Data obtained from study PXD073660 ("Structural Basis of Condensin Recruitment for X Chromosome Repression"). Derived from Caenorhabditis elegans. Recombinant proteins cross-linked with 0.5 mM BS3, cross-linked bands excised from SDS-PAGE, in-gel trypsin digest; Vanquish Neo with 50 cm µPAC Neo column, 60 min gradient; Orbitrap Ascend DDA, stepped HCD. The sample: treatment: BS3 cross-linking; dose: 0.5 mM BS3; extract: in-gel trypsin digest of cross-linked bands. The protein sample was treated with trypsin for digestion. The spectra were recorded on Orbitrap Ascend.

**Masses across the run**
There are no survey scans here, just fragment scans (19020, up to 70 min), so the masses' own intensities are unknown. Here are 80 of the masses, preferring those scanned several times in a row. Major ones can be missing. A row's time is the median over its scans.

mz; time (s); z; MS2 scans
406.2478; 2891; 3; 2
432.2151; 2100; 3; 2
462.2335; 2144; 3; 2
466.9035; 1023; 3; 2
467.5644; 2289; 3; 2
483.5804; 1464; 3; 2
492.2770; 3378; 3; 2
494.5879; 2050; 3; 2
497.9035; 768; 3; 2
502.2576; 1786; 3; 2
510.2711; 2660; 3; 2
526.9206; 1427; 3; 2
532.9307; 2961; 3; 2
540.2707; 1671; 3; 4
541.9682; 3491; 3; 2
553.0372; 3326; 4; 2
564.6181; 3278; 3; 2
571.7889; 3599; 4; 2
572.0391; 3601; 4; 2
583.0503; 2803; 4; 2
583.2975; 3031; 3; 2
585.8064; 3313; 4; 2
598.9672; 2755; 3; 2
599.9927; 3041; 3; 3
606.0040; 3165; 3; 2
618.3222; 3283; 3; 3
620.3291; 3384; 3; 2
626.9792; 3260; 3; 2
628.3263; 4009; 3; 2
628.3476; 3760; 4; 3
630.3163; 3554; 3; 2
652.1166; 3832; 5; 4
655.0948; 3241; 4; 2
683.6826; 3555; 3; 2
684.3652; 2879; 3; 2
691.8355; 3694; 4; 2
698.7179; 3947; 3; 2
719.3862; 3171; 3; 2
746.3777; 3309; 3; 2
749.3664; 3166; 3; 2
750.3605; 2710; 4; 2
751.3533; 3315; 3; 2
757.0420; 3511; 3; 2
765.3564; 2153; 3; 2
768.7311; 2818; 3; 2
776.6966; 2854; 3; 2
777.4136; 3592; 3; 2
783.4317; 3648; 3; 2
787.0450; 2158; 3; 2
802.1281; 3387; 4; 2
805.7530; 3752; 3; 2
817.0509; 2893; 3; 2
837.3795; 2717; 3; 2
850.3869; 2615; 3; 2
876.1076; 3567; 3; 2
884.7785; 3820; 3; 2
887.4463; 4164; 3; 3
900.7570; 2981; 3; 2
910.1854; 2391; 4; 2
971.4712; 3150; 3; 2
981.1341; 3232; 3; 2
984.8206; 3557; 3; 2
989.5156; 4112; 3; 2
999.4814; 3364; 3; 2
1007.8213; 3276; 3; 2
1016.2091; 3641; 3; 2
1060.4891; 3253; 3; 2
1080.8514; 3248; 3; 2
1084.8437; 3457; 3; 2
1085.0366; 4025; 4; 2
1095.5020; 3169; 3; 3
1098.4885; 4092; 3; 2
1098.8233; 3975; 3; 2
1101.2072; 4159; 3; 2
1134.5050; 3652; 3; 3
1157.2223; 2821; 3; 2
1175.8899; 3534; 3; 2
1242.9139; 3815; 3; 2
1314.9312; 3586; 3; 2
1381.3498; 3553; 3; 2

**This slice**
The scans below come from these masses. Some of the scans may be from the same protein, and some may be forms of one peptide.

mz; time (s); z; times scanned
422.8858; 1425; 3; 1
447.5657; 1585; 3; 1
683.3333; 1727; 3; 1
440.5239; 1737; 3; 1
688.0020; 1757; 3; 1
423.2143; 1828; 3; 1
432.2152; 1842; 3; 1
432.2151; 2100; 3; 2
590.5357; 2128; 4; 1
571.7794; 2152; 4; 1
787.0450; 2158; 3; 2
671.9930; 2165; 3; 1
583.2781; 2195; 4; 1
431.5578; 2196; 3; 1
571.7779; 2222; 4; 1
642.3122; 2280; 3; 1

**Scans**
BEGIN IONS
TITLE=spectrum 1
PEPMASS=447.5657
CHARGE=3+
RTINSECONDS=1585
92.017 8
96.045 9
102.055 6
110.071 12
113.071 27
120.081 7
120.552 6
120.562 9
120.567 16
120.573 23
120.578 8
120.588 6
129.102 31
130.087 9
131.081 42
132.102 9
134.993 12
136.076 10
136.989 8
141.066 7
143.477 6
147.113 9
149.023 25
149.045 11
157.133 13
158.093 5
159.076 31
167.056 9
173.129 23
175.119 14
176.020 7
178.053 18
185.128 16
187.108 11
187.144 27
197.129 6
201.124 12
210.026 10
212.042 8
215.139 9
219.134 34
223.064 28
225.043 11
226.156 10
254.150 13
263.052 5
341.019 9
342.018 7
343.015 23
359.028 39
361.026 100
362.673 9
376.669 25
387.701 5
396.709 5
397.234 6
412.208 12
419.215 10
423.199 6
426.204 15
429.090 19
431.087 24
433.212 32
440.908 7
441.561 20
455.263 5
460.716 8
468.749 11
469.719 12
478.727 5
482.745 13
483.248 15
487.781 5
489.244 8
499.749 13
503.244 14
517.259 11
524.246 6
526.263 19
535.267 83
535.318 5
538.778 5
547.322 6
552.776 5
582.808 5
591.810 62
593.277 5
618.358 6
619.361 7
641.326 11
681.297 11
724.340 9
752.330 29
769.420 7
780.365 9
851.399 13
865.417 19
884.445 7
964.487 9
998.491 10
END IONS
ID: GTIANDKGEHVSI - almost certain, 99%
Protein: Mitotic chromosome and X-chromosome-associated protein mix-1 (mix-1, Q09591)
Marked peaks:
ion	m/z
immonium E	102.055
immonium H	110.071
a2	131.081
y1	132.102
b2-H2O	141.066
b2	159.076
y2-H2O	201.124
y2	219.134
b3-H2O	254.150
internal GEHV	423.199
p-H2O+++	441.561
y4	455.263
y9++	499.749
b10-H2O++	503.244
y10-H2O++	526.263
y10++	535.267
b11-H2O++	552.776
y11-H2O++	582.808
y11++	591.810
y6	641.326
y7	769.420
y8	884.445
y9	998.491

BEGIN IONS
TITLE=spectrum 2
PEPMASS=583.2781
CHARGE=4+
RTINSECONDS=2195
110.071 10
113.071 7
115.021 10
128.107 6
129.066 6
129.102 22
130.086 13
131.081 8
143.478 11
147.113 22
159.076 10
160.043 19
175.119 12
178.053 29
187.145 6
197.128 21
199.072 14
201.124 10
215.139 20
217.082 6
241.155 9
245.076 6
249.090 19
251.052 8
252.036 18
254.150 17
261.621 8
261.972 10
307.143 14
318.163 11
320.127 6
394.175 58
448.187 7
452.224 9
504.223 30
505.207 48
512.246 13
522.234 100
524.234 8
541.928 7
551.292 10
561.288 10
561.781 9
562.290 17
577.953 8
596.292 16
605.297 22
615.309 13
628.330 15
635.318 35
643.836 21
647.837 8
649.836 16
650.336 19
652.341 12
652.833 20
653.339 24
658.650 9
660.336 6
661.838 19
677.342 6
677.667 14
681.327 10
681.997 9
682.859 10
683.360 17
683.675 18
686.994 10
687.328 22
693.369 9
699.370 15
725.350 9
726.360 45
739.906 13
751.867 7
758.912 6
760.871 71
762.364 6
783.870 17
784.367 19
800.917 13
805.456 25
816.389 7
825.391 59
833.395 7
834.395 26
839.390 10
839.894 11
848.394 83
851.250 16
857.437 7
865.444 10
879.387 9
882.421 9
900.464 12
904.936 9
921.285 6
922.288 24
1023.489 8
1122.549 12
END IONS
ID: GTIANDKGEHVSIES(+27.99)EIQSC(+57.02)K - highly likely, 90%
Protein: Mitotic chromosome and X-chromosome-associated protein mix-1 (mix-1, Q09591)
Marked peaks:
ion	m/z
immonium H	110.071
y1-H2O	129.102
y1-NH3	130.086
a2	131.081
y1	147.113
b2	159.076
internal TI-CO	187.145
internal TI-H2O	197.128
internal SI	201.124
internal TI	215.139
internal ES(+27.99)-CO	217.082
internal ES(+27.99)	245.076
b3-H2O	254.150
y4++	261.621
y2	307.143
y5++	318.163
y3	394.175
internal KGEH	452.224
y4-H2O	504.223
y4-NH3	505.207
b10++	512.246
y4	522.234
b11++	561.781
b12-H2O++	596.292
b12++	605.297
y5	635.318
b13-H2O++	652.833
b13-H2O++ isotope	653.339
b13++	661.838
b14++	726.360
b15++	783.870
b15++ isotope	784.367
b16-H2O++	839.390
b16-H2O++ isotope	839.894
b16++	848.394
y7	879.387
b17++	904.936
b10	1023.489
b11	1122.549

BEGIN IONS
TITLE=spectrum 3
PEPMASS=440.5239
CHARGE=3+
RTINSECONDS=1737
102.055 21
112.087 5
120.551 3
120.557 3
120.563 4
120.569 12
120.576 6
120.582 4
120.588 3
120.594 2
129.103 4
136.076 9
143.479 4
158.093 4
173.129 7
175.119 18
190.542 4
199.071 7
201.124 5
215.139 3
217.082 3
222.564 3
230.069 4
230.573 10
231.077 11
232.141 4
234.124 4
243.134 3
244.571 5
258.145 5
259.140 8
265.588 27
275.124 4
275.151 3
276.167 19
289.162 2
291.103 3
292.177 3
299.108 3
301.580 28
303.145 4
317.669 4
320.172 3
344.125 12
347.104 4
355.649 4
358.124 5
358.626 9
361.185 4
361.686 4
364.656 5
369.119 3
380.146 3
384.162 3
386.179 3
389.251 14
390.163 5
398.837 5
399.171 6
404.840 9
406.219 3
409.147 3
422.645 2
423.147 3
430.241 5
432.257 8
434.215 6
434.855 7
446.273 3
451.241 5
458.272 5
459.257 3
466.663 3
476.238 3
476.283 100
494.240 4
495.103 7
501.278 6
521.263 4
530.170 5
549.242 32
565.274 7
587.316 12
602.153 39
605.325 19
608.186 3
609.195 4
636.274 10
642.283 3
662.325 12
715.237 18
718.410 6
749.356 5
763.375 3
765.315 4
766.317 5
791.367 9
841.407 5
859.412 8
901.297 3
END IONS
ID: YRNDLESLTR and an iron(III) ion in place of three protons (+52.911 Da), position not fixed by the fragments - highly likely, 90%
Protein: Mitotic chromosome and X-chromosome-associated protein mix-1 (mix-1, Q09591)
Marked peaks:
ion	m/z
immonium E	102.055
immonium R-NH3	112.087
immonium Y	136.076
y1-NH3	158.093
internal SL-CO	173.129
y1	175.119
internal ES-H2O	199.071
internal SL	201.124
internal LT	215.139
internal ES	217.082
internal LE	243.134
y2-NH3	259.140
y2	276.167
a2	292.177
b4++	301.580
b2-NH3	303.145
b2	320.172
b5++	358.124
y3	389.251
a3	406.219
b6++	422.645
b6++ isotope	423.147
b3	434.215
y4-H2O	458.272
y4-NH3	459.257
y4	476.283
y5-H2O	587.316
b4	602.153
y5	605.325
b5	715.237
y6	718.410

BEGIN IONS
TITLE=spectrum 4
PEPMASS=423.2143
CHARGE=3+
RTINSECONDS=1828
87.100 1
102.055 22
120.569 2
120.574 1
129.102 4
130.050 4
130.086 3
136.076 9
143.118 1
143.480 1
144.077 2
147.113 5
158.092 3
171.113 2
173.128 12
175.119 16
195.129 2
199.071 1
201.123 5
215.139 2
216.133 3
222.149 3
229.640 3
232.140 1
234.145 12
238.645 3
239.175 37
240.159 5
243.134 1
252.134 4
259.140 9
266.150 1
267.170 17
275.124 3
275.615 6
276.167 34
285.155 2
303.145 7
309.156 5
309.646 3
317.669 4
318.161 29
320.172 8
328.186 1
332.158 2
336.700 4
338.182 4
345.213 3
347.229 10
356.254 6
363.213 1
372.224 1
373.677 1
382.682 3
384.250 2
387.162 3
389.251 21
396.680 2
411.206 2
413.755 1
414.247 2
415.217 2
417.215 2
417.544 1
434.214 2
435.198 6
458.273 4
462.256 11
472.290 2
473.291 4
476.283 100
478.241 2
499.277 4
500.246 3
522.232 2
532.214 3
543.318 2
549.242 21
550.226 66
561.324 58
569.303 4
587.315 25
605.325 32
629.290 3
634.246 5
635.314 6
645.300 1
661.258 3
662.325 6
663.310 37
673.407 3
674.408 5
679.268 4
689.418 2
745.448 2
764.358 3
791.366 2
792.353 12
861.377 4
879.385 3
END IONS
Relative to scan 3, the neutral mass is about 51.93 Da lighter. Shared peaks include scan 3's b2, y1, y2, y3, y4 and y5. Shifted by that mass, divided by the ion's charge: scan 3's b4 to 550.226, b4++ to 275.615, b5 to 663.310, b5++ to 332.158, b6++ to 396.680.
ID: YRN(+0.98)DLESLTR - highly likely, 95%
Protein: Mitotic chromosome and X-chromosome-associated protein mix-1 (mix-1, Q09591)
Marked peaks:
ion	m/z
immonium E	102.055
immonium Y	136.076
y1-NH3	158.092
internal SL-CO	173.128
y1	175.119
y3++	195.129
internal SL	201.123
internal LT	215.139
y4-H2O++	229.640
y4++	238.645
internal LE	243.134
y2-NH3	259.140
b4++	275.615
y2	276.167
b2-NH3	303.145
b2	320.172
b5++	332.158
y3-NH3	372.224
internal RN(+0.98)D	387.162
y3	389.251
b6++	396.680
b3	435.198
y4-H2O	458.273
y4	476.283
internal RN(+0.98)DL	500.246
a4	522.232
b4-H2O	532.214
b4	550.226
y5-H2O	587.315
y5	605.325
a5	635.314
b5-H2O	645.300
b5	663.310
a6	764.358
b6	792.353
b7-H2O	861.377
b7	879.385

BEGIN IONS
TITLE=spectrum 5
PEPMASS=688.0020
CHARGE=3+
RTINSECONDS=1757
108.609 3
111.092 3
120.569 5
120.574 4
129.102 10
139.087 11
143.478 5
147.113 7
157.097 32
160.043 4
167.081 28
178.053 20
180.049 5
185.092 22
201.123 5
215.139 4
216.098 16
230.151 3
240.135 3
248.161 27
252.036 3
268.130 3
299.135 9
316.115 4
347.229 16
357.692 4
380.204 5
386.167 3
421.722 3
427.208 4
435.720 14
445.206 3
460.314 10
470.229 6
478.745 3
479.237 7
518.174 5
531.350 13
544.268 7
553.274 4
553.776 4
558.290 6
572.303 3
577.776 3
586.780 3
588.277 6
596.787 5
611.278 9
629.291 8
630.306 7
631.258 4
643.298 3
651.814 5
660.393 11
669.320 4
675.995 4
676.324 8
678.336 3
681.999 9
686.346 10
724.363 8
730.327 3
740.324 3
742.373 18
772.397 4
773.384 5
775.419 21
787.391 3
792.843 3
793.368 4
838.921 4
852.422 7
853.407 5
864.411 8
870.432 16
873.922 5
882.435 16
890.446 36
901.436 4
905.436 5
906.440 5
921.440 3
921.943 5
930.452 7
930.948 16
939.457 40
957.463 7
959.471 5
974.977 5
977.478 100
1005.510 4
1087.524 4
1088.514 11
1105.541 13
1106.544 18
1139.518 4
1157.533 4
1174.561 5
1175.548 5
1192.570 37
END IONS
ID: (+42.01)-AANSKDIQSQSDDEALVTK - about even, 55%
Protein: Mitotic chromosome and X-chromosome-associated protein mix-1 (mix-1, Q09591), if the peptide is right
Marked peaks:
ion	m/z
y1-H2O	129.102
y1	147.113
a2	157.097
b2-H2O	167.081
b2	185.092
internal VT	201.123
internal QS	216.098
y2-H2O	230.151
y2	248.161
b3	299.135
internal DEA	316.115
y3	347.229
b4	386.167
b8-NH3++	427.208
b8++	435.720
internal NSKD	445.206
y4	460.314
b9-H2O++	470.229
b9++	479.237
y5	531.350
y10-H2O++	544.268
y10++	553.274
y10++ isotope	553.776
b11-H2O++	577.776
b11++	586.780
y11-NH3++	588.277
y11++	596.787
b6-H2O	611.278
b6	629.291
y12-H2O++	651.814
y6	660.393
p-H2O+++	681.999
b7-H2O	724.363
b7	742.373
y7	775.419
b15-H2O++	792.843
y15++	838.921
b8-H2O	852.422
b8-NH3	853.407
b8	870.432
y16-NH3++	873.922
y16++	882.435
y8	890.446
y17-H2O++	930.452
y17-NH3++	930.948
y17++	939.457
b9	957.463
y9-H2O	959.471
y18++	974.977
y9	977.478
y10-H2O	1087.524
y10-NH3	1088.514
y10	1105.541
y10 isotope	1106.544
y11-H2O	1174.561
y11-NH3	1175.548
y11	1192.570

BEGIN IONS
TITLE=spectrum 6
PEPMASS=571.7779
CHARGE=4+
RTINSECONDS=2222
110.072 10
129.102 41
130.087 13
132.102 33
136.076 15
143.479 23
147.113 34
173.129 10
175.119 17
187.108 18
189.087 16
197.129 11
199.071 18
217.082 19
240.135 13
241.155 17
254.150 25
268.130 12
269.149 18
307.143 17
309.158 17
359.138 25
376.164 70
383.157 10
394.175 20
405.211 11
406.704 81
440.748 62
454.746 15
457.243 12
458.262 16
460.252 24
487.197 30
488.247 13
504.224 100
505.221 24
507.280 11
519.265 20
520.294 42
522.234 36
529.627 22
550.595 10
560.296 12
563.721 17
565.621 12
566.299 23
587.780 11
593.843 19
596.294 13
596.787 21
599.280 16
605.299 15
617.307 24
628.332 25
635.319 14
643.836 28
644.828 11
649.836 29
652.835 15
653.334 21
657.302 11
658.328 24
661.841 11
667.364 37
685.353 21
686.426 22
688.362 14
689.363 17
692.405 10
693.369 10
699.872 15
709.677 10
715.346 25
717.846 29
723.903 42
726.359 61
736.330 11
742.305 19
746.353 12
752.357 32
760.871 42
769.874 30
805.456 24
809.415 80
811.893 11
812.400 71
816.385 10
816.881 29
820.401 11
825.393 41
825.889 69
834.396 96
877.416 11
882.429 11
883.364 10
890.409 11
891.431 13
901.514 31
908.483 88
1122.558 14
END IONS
ID: no reliable match

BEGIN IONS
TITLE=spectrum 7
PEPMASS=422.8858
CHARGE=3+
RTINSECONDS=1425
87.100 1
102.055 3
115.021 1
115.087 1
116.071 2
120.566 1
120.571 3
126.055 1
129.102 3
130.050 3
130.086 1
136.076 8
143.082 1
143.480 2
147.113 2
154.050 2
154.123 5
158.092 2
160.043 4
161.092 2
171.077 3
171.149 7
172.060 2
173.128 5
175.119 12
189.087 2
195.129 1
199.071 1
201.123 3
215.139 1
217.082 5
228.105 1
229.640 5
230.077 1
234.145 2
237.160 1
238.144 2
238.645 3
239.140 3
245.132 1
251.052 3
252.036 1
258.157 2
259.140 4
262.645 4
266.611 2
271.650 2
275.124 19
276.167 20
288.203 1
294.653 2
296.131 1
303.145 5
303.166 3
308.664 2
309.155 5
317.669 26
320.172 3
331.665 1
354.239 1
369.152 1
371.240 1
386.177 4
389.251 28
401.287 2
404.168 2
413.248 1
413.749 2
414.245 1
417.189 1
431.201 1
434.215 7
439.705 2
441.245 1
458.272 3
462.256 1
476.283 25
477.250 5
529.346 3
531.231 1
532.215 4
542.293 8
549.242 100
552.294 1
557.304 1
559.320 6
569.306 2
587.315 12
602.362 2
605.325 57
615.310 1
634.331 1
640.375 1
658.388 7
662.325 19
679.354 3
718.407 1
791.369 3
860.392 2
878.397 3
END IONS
Against scan 4, this peptide measures about 0.99 Da lighter. Shared peaks include scan 4's b2, y1, y2, y3, y3++, y4, y4++ and y5. Shifted by that mass, divided by the ion's charge: that scan's b3 to 434.215, b4 to 549.242, b4++ to 275.124, b5 to 662.325, b5++ to 331.665.
ID: YRNDLESLTR - almost certain, 99%
Protein: Mitotic chromosome and X-chromosome-associated protein mix-1 (mix-1, Q09591)
Marked peaks:
ion	m/z
immonium E	102.055
immonium Y	136.076
y1-NH3	158.092
internal SL-CO	173.128
y1	175.119
internal ES-CO	189.087
y3++	195.129
internal ES-H2O	199.071
internal SL	201.123
internal LT	215.139
internal ES	217.082
y4-H2O++	229.640
internal ND	230.077
y4++	238.645
y2-H2O	258.157
y2-NH3	259.140
b4-NH3++	266.611
b4++	275.124
y2	276.167
y5-NH3++	294.653
b2-NH3	303.145
y5++	303.166
b2	320.172
b5++	331.665
y3-H2O	371.240
internal RND	386.177
y3	389.251
b3-NH3	417.189
b3	434.215
b7++	439.705
y4-H2O	458.272
y4	476.283
b4-H2O	531.231
b4-NH3	532.215
b4	549.242
y9++	552.294
y5-H2O	587.315
y5	605.325
a5	634.331
b5	662.325
y6	718.407
b6	791.369
b7-H2O	860.392
b7	878.397

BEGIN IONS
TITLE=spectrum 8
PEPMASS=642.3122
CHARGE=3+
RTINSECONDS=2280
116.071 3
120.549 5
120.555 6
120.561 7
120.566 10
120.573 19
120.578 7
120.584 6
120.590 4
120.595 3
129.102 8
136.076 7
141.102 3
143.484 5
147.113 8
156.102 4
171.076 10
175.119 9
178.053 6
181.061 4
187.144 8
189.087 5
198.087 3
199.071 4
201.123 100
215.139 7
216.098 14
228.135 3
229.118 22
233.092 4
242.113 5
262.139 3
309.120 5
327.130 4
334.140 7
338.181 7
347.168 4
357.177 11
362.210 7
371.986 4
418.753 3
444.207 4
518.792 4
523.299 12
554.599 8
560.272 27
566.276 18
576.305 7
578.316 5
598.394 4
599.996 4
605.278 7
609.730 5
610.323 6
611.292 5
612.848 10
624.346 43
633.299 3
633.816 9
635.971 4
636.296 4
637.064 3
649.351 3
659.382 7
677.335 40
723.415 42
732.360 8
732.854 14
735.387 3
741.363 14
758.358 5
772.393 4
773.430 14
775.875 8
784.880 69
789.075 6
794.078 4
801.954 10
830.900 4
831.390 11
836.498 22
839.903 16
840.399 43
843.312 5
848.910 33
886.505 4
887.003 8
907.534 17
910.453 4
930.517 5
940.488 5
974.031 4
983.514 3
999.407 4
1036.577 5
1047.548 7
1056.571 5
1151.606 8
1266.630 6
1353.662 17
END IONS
ID: DIQSQSDDEALVTK(+57.02)YR - highly likely, 90%
Protein: Mitotic chromosome and X-chromosome-associated protein mix-1 (mix-1, Q09591)
Marked peaks:
ion	m/z
immonium Y	136.076
y1	175.119
internal QS-H2O	198.087
a2	201.123
internal QS	216.098
b2	229.118
y2	338.181
b3	357.177
y5++	362.210
y6++	418.753
b4	444.207
y8++	518.792
y3	523.299
y14+++	566.276
y9++	576.305
y4	624.346
y10++	633.816
y11++	677.335
y5	723.415
y12-H2O++	732.360
y12-NH3++	732.854
y12++	741.363
y13-H2O++	775.875
y13++	784.880
y6	836.498
y14-H2O++	839.903
y14-NH3++	840.399
y14++	848.910
y7	907.534
y8	1036.577
y9	1151.606
y10	1266.630
y11	1353.662

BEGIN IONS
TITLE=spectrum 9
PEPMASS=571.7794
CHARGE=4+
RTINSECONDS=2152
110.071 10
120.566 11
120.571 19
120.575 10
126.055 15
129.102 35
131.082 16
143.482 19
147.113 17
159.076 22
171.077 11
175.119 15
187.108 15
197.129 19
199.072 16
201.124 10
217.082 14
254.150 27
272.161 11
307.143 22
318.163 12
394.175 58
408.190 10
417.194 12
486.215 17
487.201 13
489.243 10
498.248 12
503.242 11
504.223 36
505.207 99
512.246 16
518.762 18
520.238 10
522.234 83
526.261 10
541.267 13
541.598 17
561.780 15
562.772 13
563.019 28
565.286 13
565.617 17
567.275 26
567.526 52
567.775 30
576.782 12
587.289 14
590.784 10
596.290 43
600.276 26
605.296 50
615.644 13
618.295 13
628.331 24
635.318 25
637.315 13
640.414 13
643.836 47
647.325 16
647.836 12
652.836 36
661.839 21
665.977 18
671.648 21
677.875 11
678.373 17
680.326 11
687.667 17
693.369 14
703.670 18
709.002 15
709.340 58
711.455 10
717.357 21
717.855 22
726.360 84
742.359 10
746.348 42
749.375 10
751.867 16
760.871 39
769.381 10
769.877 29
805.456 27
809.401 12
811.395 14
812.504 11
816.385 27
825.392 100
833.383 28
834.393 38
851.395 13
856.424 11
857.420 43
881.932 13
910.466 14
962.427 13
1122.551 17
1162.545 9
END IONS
Compared with scan 2, this peptide measures about 45.99 Da lighter. Recurring here: scan 2's b13++, b14++, y1, y2, y3, y4, y5 and y5++. Shifted by that mass, divided by the ion's charge: scan 2's b16++ to 825.392, b17++ to 881.932, y7 to 833.383.
ID: GTIANDKGEHVSIESE(-18.01)IQSC(+57.02)K - about even, 50%; alternatively GTIANDKGEHVSIES(-18.01)EIQSC(+57.02)K - less likely, 25%; alternatively GTIANDKGEHVSIE(-18.01)SEIQSC(+57.02)K - less likely, 10%; alternatively GTIANDKGEHVS(-18.01)IESEIQSC(+57.02)K - less likely, 5%
Same sequence; the site is what is uncertain.
Protein: Mitotic chromosome and X-chromosome-associated protein mix-1 (mix-1, Q09591)
Marked peaks under the best match:
ion	m/z
immonium H	110.071
y1-H2O	129.102
a2	131.082
y1	147.113
b2	159.076
internal SE(-18.01)-CO	171.077
internal VS	187.108
internal SE(-18.01)	199.072
internal SI	201.124
internal ES	217.082
b3-H2O	254.150
b3	272.161
y2	307.143
y5++	318.163
y3	394.175
y7-H2O++	408.190
y7++	417.194
b10-H2O++	503.242
y4-H2O	504.223
y4-NH3	505.207
b10++	512.246
y4	522.234
b11++	561.780
p-H2O++++	567.275
p-NH3++++	567.526
p-NH3++++ isotope	567.775
b12-H2O++	596.290
b12++	605.296
y5-NH3	618.295
y5	635.318
b13-H2O++	652.836
b13++	661.839
y18+++	671.648
y19+++	709.340
b14-H2O++	717.357
b14-H2O++ isotope	717.855
b14++	726.360
y6	746.348
b15-H2O++	760.871
b15++	769.877
b16-H2O++	816.385
b16++	825.392
y7	833.383
b17++	881.932
y8	962.427
b11	1122.551
y10	1162.545

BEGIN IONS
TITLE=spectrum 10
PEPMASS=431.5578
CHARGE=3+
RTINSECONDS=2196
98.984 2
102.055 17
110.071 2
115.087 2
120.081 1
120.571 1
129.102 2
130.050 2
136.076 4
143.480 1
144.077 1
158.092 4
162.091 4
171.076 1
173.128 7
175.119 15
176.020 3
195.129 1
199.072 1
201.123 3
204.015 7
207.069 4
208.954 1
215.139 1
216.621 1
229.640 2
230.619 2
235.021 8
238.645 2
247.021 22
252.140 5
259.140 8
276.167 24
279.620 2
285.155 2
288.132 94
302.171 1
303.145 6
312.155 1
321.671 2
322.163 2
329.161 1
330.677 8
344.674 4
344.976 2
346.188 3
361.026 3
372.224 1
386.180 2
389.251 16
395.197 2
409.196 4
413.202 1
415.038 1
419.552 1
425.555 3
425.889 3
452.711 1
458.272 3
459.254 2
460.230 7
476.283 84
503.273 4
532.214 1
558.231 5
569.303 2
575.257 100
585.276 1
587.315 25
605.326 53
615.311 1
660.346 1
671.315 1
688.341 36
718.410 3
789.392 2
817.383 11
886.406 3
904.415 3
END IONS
Compared with scan 7, the neutral mass is about 26.02 Da heavier. Recurring here: scan 7's y1, y2, y3, y3++, y4, y4++, y5 and y6. Shifted by that mass, divided by the ion's charge: that scan's b2 to 346.188, b3 to 460.230, b4 to 575.257, b4++ to 288.132, b5 to 688.341.
ID: (+26.02)-YRNDLESLTR - highly likely, 90%
Protein: Mitotic chromosome and X-chromosome-associated protein mix-1 (mix-1, Q09591)
Marked peaks:
ion	m/z
immonium E	102.055
immonium Y	136.076
y1-NH3	158.092
a1	162.091
internal SL-CO	173.128
y1	175.119
y3++	195.129
internal SL	201.123
internal LT	215.139
y4-H2O++	229.640
b3++	230.619
y4++	238.645
y2-NH3	259.140
y2	276.167
b4-NH3++	279.620
b4++	288.132
internal SLT	302.171
b2-NH3	329.161
b5++	344.674
b2	346.188
y3-NH3	372.224
internal RND	386.180
y3	389.251
b6++	409.196
p-H2O+++	425.555
p-H2O+++ isotope	425.889
b7++	452.711
y4-H2O	458.272
y4-NH3	459.254
b3	460.230
y4	476.283
b4-NH3	558.231
b4	575.257
y5-H2O	587.315
y5	605.326
a5	660.346
b5-NH3	671.315
b5	688.341
y6	718.410
a6	789.392
b6	817.383
b7-H2O	886.406
b7	904.415

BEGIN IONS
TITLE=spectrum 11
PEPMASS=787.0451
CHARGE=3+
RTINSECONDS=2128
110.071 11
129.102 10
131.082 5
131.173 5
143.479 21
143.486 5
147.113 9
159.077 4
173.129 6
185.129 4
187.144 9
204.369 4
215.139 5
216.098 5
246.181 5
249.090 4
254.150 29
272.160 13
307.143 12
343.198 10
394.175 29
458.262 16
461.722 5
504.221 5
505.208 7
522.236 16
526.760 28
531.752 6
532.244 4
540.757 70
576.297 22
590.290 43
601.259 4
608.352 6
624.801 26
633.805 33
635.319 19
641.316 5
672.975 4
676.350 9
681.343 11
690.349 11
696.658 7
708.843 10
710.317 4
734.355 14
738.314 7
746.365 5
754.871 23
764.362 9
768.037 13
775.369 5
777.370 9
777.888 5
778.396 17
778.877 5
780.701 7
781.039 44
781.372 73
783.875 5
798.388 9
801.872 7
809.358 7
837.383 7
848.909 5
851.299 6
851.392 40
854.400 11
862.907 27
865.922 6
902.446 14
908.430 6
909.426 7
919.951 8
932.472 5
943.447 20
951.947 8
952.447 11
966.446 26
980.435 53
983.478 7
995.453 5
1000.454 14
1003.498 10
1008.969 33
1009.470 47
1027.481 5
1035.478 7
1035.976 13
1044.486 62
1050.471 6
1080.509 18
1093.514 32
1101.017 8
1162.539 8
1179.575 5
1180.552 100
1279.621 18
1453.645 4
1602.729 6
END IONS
Compared with scan 2, the neutral mass is about 29.03 Da heavier. Recurring here: that scan's b2, y1, y2, y3, y4 and y5. Moved by the same mass, divided by the ion's charge: scan 2's b15++ to 798.388, b16++ to 862.907.
ID: GTIAND(+57.02)KGEHVSIESEIQSC(+57.02)K - more likely than not, 70%; alternatively GTIANDK(+57.02)GEHVSIESEIQSC(+57.02)K - less likely, 15%
Same sequence; the site is what is uncertain.
Protein: Mitotic chromosome and X-chromosome-associated protein mix-1 (mix-1, Q09591)
Marked peaks under the best match:
ion	m/z
immonium H	110.071
y1-H2O	129.102
a2	131.082
y1	147.113
b2	159.077
internal IA	185.129
internal TI-CO	187.144
internal TI	215.139
internal QS	216.098
b3-H2O	254.150
b3	272.160
y2	307.143
b4	343.198
y3	394.175
y4-H2O	504.221
y4-NH3	505.208
y4	522.236
b10-H2O++	531.752
b10-NH3++	532.244
b10++	540.757
b11++	590.290
b12-H2O++	624.801
b12++	633.805
y5	635.319
b13-H2O++	681.343
b13++	690.349
y18+++	696.658
y12++	708.843
y19+++	734.355
b14++	754.871
y6	764.362
y20+++	768.037
p-H2O+++	781.039
p-NH3+++	781.372
b15++	798.388
y14++	801.872
y7	851.392
b16-NH3++	854.400
b16++	862.907
y15++	865.922
b9	943.447
y16++	951.947
y16++ isotope	952.447
y8	980.435
b18++	983.478
y17-NH3++	1000.454
y17++	1008.969
y17++ isotope	1009.470
y18-H2O++	1035.478
y18-NH3++	1035.976
y18++	1044.486
b10	1080.509
y9	1093.514
b11-NH3	1162.539
b11	1179.575
y10	1180.552
y11	1279.621
y14	1602.729

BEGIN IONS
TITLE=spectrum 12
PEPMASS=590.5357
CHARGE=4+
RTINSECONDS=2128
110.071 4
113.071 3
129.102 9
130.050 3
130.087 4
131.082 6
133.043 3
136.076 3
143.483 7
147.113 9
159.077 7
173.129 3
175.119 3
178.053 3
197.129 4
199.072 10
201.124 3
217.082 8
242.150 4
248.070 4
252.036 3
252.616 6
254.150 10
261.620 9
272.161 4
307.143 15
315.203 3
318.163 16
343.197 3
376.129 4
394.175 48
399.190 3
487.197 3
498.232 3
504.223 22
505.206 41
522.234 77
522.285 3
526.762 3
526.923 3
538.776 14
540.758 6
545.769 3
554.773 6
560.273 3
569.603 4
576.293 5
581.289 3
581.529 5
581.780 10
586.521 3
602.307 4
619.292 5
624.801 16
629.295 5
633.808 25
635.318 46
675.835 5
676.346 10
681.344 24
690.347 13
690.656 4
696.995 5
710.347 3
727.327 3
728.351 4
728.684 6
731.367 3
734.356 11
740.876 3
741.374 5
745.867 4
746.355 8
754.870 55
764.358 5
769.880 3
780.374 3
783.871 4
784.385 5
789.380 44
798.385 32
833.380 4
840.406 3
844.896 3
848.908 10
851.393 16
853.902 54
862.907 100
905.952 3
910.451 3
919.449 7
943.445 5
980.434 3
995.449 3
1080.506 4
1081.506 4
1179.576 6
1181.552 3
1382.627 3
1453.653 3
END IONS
ID: GTIAND(+57.02)KGEHVSIESEIQSC(+57.02)K - about even, 40%; alternatively GTIANDK(+57.02)GEHVSIESEIQSC(+57.02)K - less likely, 25%; alternatively GTIANDKGE(+57.02)HVSIESEIQSC(+57.02)K - less likely, 10%
Same sequence; the site is what is uncertain.
Protein: Mitotic chromosome and X-chromosome-associated protein mix-1 (mix-1, Q09591), if the peptide is right
Marked peaks under the best match:
ion	m/z
immonium H	110.071
y1-H2O	129.102
y1-NH3	130.087
a2	131.082
immonium C(cam)	133.043
y1	147.113
b2	159.077
internal SI-CO	173.129
internal ES-H2O	199.072
internal SI	201.124
internal ES	217.082
internal IQ	242.150
internal SC(+57.02)	248.070
y4-H2O++	252.616
b3-H2O	254.150
y4++	261.620
b3	272.161
y2	307.143
a4	315.203
y5++	318.163
b4	343.197
internal QSC(+57.02)	376.129
y3	394.175
b8-NH3++	399.190
y4-H2O	504.223
y4-NH3	505.206
y4	522.234
b10++	540.758
b11-H2O++	581.289
b11-NH3++	581.780
b12-H2O++	624.801
b12++	633.808
y5	635.318
b13-H2O++	681.344
b13++	690.347
y19+++	734.356
b14-H2O++	745.867
y6-H2O	746.355
b14++	754.870
y6	764.358
b15-H2O++	789.380
b15++	798.385
y7-H2O	833.380
y7	851.393
b16-H2O++	853.902
b16++	862.907
b17-H2O++	910.451
b17++	919.449
b9	943.445
y8	980.434
b10	1080.506
b10 isotope	1081.506
b11	1179.576

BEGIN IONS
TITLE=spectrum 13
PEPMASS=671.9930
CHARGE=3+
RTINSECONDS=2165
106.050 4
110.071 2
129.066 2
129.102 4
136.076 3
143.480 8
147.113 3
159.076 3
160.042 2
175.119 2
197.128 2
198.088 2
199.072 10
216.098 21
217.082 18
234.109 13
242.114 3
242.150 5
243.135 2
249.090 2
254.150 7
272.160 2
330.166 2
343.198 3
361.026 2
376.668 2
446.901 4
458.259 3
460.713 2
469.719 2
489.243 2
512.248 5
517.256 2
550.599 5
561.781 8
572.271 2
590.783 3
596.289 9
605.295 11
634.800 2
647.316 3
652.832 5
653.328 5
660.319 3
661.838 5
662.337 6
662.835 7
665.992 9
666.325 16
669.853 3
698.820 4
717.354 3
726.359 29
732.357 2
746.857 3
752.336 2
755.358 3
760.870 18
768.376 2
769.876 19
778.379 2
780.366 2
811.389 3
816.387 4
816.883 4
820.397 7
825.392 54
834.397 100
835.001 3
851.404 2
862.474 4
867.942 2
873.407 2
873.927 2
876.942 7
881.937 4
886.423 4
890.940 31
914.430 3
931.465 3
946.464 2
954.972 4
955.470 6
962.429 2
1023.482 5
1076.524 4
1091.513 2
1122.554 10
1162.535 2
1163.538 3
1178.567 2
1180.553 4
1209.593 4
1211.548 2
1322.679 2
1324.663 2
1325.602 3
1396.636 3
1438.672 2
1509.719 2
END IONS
Compared with scan 2, this peptide measures about 316.13 Da lighter. Recurring here: scan 2's b2, b10, b10++, b11, b11++, b12++, b13++ and b14++.
ID: GTIANDKGEHVSIESEIQS - almost certain, 99%
Protein: Mitotic chromosome and X-chromosome-associated protein mix-1 (mix-1, Q09591)
Marked peaks:
ion	m/z
y1	106.050
immonium H	110.071
b2	159.076
y2-H2O	216.098
y2-NH3	217.082
y2	234.109
internal IQ	242.150
internal IE	243.135
b3-H2O	254.150
b3	272.160
y3-NH3	330.166
b4	343.198
b10++	512.248
b11++	561.781
b6	572.271
b12-H2O++	596.289
b12++	605.295
b13-H2O++	652.832
b13-NH3++	653.328
b13++	661.838
b13++ isotope	662.337
b13++ 2nd isotope	662.835
p-H2O+++	665.992
p-NH3+++	666.325
b14-H2O++	717.354
b14++	726.359
b15-H2O++	760.870
b15++	769.876
b16-H2O++	825.392
b16++	834.397
b17-H2O++	881.937
b9	886.423
b17++	890.940
b18-NH3++	946.464
b18++	954.972
b18++ isotope	955.470
b10	1023.482
b11	1122.554
b12	1209.593
b13	1322.679

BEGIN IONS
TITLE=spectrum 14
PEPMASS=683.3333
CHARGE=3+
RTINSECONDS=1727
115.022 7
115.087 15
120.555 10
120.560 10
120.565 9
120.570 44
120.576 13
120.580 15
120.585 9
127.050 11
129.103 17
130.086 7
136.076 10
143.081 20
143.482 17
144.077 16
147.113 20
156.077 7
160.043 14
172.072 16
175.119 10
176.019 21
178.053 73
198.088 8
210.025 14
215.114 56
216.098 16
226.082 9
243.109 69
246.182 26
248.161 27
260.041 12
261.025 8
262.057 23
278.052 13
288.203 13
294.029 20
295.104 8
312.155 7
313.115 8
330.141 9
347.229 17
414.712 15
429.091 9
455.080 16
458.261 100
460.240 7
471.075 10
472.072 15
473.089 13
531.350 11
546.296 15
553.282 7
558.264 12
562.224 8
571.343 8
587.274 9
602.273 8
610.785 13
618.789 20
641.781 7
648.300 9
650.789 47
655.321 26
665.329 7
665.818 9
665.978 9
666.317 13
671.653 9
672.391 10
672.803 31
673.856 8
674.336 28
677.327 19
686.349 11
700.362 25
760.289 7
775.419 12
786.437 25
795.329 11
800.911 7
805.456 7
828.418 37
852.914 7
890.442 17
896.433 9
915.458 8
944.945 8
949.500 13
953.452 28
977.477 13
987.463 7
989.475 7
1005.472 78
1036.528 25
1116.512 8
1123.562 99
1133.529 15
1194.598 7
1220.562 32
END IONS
ID: AANSKDIQSQS(+27.99)DDEALVTK - highly likely, 90%
Protein: Mitotic chromosome and X-chromosome-associated protein mix-1 (mix-1, Q09591)
Marked peaks:
ion	m/z
a2	115.087
y1-H2O	129.103
y1-NH3	130.086
b2	143.081
y1	147.113
y2	248.161
y3	347.229
b8++	414.712
y5	531.350
y10-H2O++	558.264
b6	587.274
y11-NH3++	602.273
y11++	610.785
p-H2O+++	677.327
b7	700.362
y7	775.419
b8	828.418
y15++	852.914
y8	890.442
y16++	896.433
b9	915.458
y17-NH3++	944.945
y17++	953.452
y9-H2O	987.463
y9	1005.472
y10-NH3	1116.512
y10	1133.529
y11	1220.562

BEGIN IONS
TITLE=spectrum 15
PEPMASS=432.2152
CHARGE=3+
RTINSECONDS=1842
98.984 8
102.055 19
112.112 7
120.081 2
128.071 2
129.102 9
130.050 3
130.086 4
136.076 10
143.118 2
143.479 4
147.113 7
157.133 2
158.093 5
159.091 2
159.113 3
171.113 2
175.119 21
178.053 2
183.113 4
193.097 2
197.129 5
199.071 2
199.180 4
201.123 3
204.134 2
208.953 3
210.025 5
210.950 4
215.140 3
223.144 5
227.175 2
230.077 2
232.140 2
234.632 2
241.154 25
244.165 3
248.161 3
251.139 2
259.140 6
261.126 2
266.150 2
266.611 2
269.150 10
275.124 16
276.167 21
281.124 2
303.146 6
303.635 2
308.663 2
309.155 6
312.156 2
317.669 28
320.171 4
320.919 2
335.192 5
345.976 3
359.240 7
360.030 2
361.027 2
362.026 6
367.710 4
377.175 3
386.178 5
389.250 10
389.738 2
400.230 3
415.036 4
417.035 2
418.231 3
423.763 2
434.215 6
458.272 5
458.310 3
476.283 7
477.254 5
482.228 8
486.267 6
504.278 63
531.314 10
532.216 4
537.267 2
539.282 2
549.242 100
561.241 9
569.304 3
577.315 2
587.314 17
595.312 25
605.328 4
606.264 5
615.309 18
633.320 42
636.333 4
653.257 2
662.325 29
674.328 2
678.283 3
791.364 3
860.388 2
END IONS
Relative to scan 7, this peptide measures about 27.99 Da heavier. Shared peaks include scan 7's b3, b4, b4++, b5, b6, y1, y2 and y3. Shifted by that mass: scan 7's y4 to 504.278, y5 to 633.320.
ID: YRNDLES(+27.99)LTR - highly likely, 90%
Protein: Mitotic chromosome and X-chromosome-associated protein mix-1 (mix-1, Q09591)
Marked peaks:
ion	m/z
immonium E	102.055
immonium Y	136.076
y1-NH3	158.093
y1	175.119
internal LT-H2O	197.129
internal LT	215.140
internal ND	230.077
y2-NH3	259.140
b4-NH3++	266.611
b4++	275.124
y2	276.167
b2-NH3	303.146
b2	320.171
internal RND	386.178
y3	389.250
b3	434.215
y4-H2O	486.267
y4	504.278
b4-NH3	532.216
b4	549.242
y5-H2O	615.309
y5	633.320
b5	662.325
b6	791.364

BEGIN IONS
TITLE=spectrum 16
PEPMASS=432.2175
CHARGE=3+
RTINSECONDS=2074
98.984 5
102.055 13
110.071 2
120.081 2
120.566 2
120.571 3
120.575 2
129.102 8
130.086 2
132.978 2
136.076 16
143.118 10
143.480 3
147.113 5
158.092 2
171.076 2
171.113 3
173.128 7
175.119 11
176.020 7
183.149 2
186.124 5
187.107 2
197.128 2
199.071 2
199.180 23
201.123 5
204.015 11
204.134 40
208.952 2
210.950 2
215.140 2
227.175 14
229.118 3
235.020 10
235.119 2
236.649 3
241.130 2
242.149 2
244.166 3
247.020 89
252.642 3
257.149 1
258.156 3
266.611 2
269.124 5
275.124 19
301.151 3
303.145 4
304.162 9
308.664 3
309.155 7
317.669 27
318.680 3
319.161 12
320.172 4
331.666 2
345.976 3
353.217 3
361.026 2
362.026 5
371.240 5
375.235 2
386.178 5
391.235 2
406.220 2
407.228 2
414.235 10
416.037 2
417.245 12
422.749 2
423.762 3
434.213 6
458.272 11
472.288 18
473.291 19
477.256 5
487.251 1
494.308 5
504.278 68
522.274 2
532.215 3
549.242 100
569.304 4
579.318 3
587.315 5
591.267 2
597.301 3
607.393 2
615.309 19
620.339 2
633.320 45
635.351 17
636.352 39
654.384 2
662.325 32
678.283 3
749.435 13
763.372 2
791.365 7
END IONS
Same precursor as scan 15, but 4 min later. A modification may sit on another residue here, which would move the fragments between the two sites. The peaks in common include that scan's b3, b4, b4++, b5, b6, y1, y4 and y5.
ID: YRNDLESLT(+27.99)R - highly likely, 85%
Protein: Mitotic chromosome and X-chromosome-associated protein mix-1 (mix-1, Q09591)
Marked peaks:
ion	m/z
immonium E	102.055
immonium Y	136.076
y1-NH3	158.092
y1	175.119
y4++	252.642
b4-NH3++	266.611
b4++	275.124
b2-NH3	303.145
y2	304.162
b2	320.172
b5++	331.666
internal RND	386.178
a3	406.220
y3	417.245
b3	434.213
y4-NH3	487.251
y4	504.278
b4-NH3	532.215
b4	549.242
y5-H2O	615.309
y5	633.320
b5	662.325
a6	763.372
b6	791.365

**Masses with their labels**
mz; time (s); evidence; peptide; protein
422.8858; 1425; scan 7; YRNDLESLTR; mix-1
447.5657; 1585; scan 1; GTIANDKGEHVSI; mix-1
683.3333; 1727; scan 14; AANSKDIQSQS(+27.99)DDEALVTK; mix-1
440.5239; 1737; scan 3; YRNDLESLTR, carrying an iron(III) ion in place of three protons (+52.911 Da) at an undetermined site; mix-1
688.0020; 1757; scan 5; (+42.01)-AANSKDIQSQSDDEALVTK (uncertain); mix-1, if the peptide is right
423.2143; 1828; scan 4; YRN(+0.98)DLESLTR; mix-1
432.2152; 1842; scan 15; YRNDLES(+27.99)LTR; mix-1
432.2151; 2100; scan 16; YRNDLESLT(+27.99)R; mix-1
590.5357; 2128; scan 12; GTIAND(+57.02)KGEHVSIESEIQSC(+57.02)K (only a guess); mix-1, if the peptide is right
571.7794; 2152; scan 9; GTIANDKGEHVSIESE(-18.01)IQSC(+57.02)K (site uncertain); mix-1
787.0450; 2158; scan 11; GTIAND(+57.02)KGEHVSIESEIQSC(+57.02)K (site uncertain); mix-1
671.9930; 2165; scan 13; GTIANDKGEHVSIESEIQS; mix-1
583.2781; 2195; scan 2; GTIANDKGEHVSIES(+27.99)EIQSC(+57.02)K; mix-1
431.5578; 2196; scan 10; (+26.02)-YRNDLESLTR; mix-1
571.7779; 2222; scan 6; no label; -
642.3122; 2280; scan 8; DIQSQSDDEALVTK(+57.02)YR; mix-1

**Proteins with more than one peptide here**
- Scans 1, 2, 3, 4, 7, 8, 9, 10, 11, 13, 14, 15 and 16: 6 peptides of Mitotic chromosome and X-chromosome-associated protein mix-1 (mix-1, Q09591). These scans cover residues 356-405 of its 1244 residues. Scans 5 and 12 may belong here too.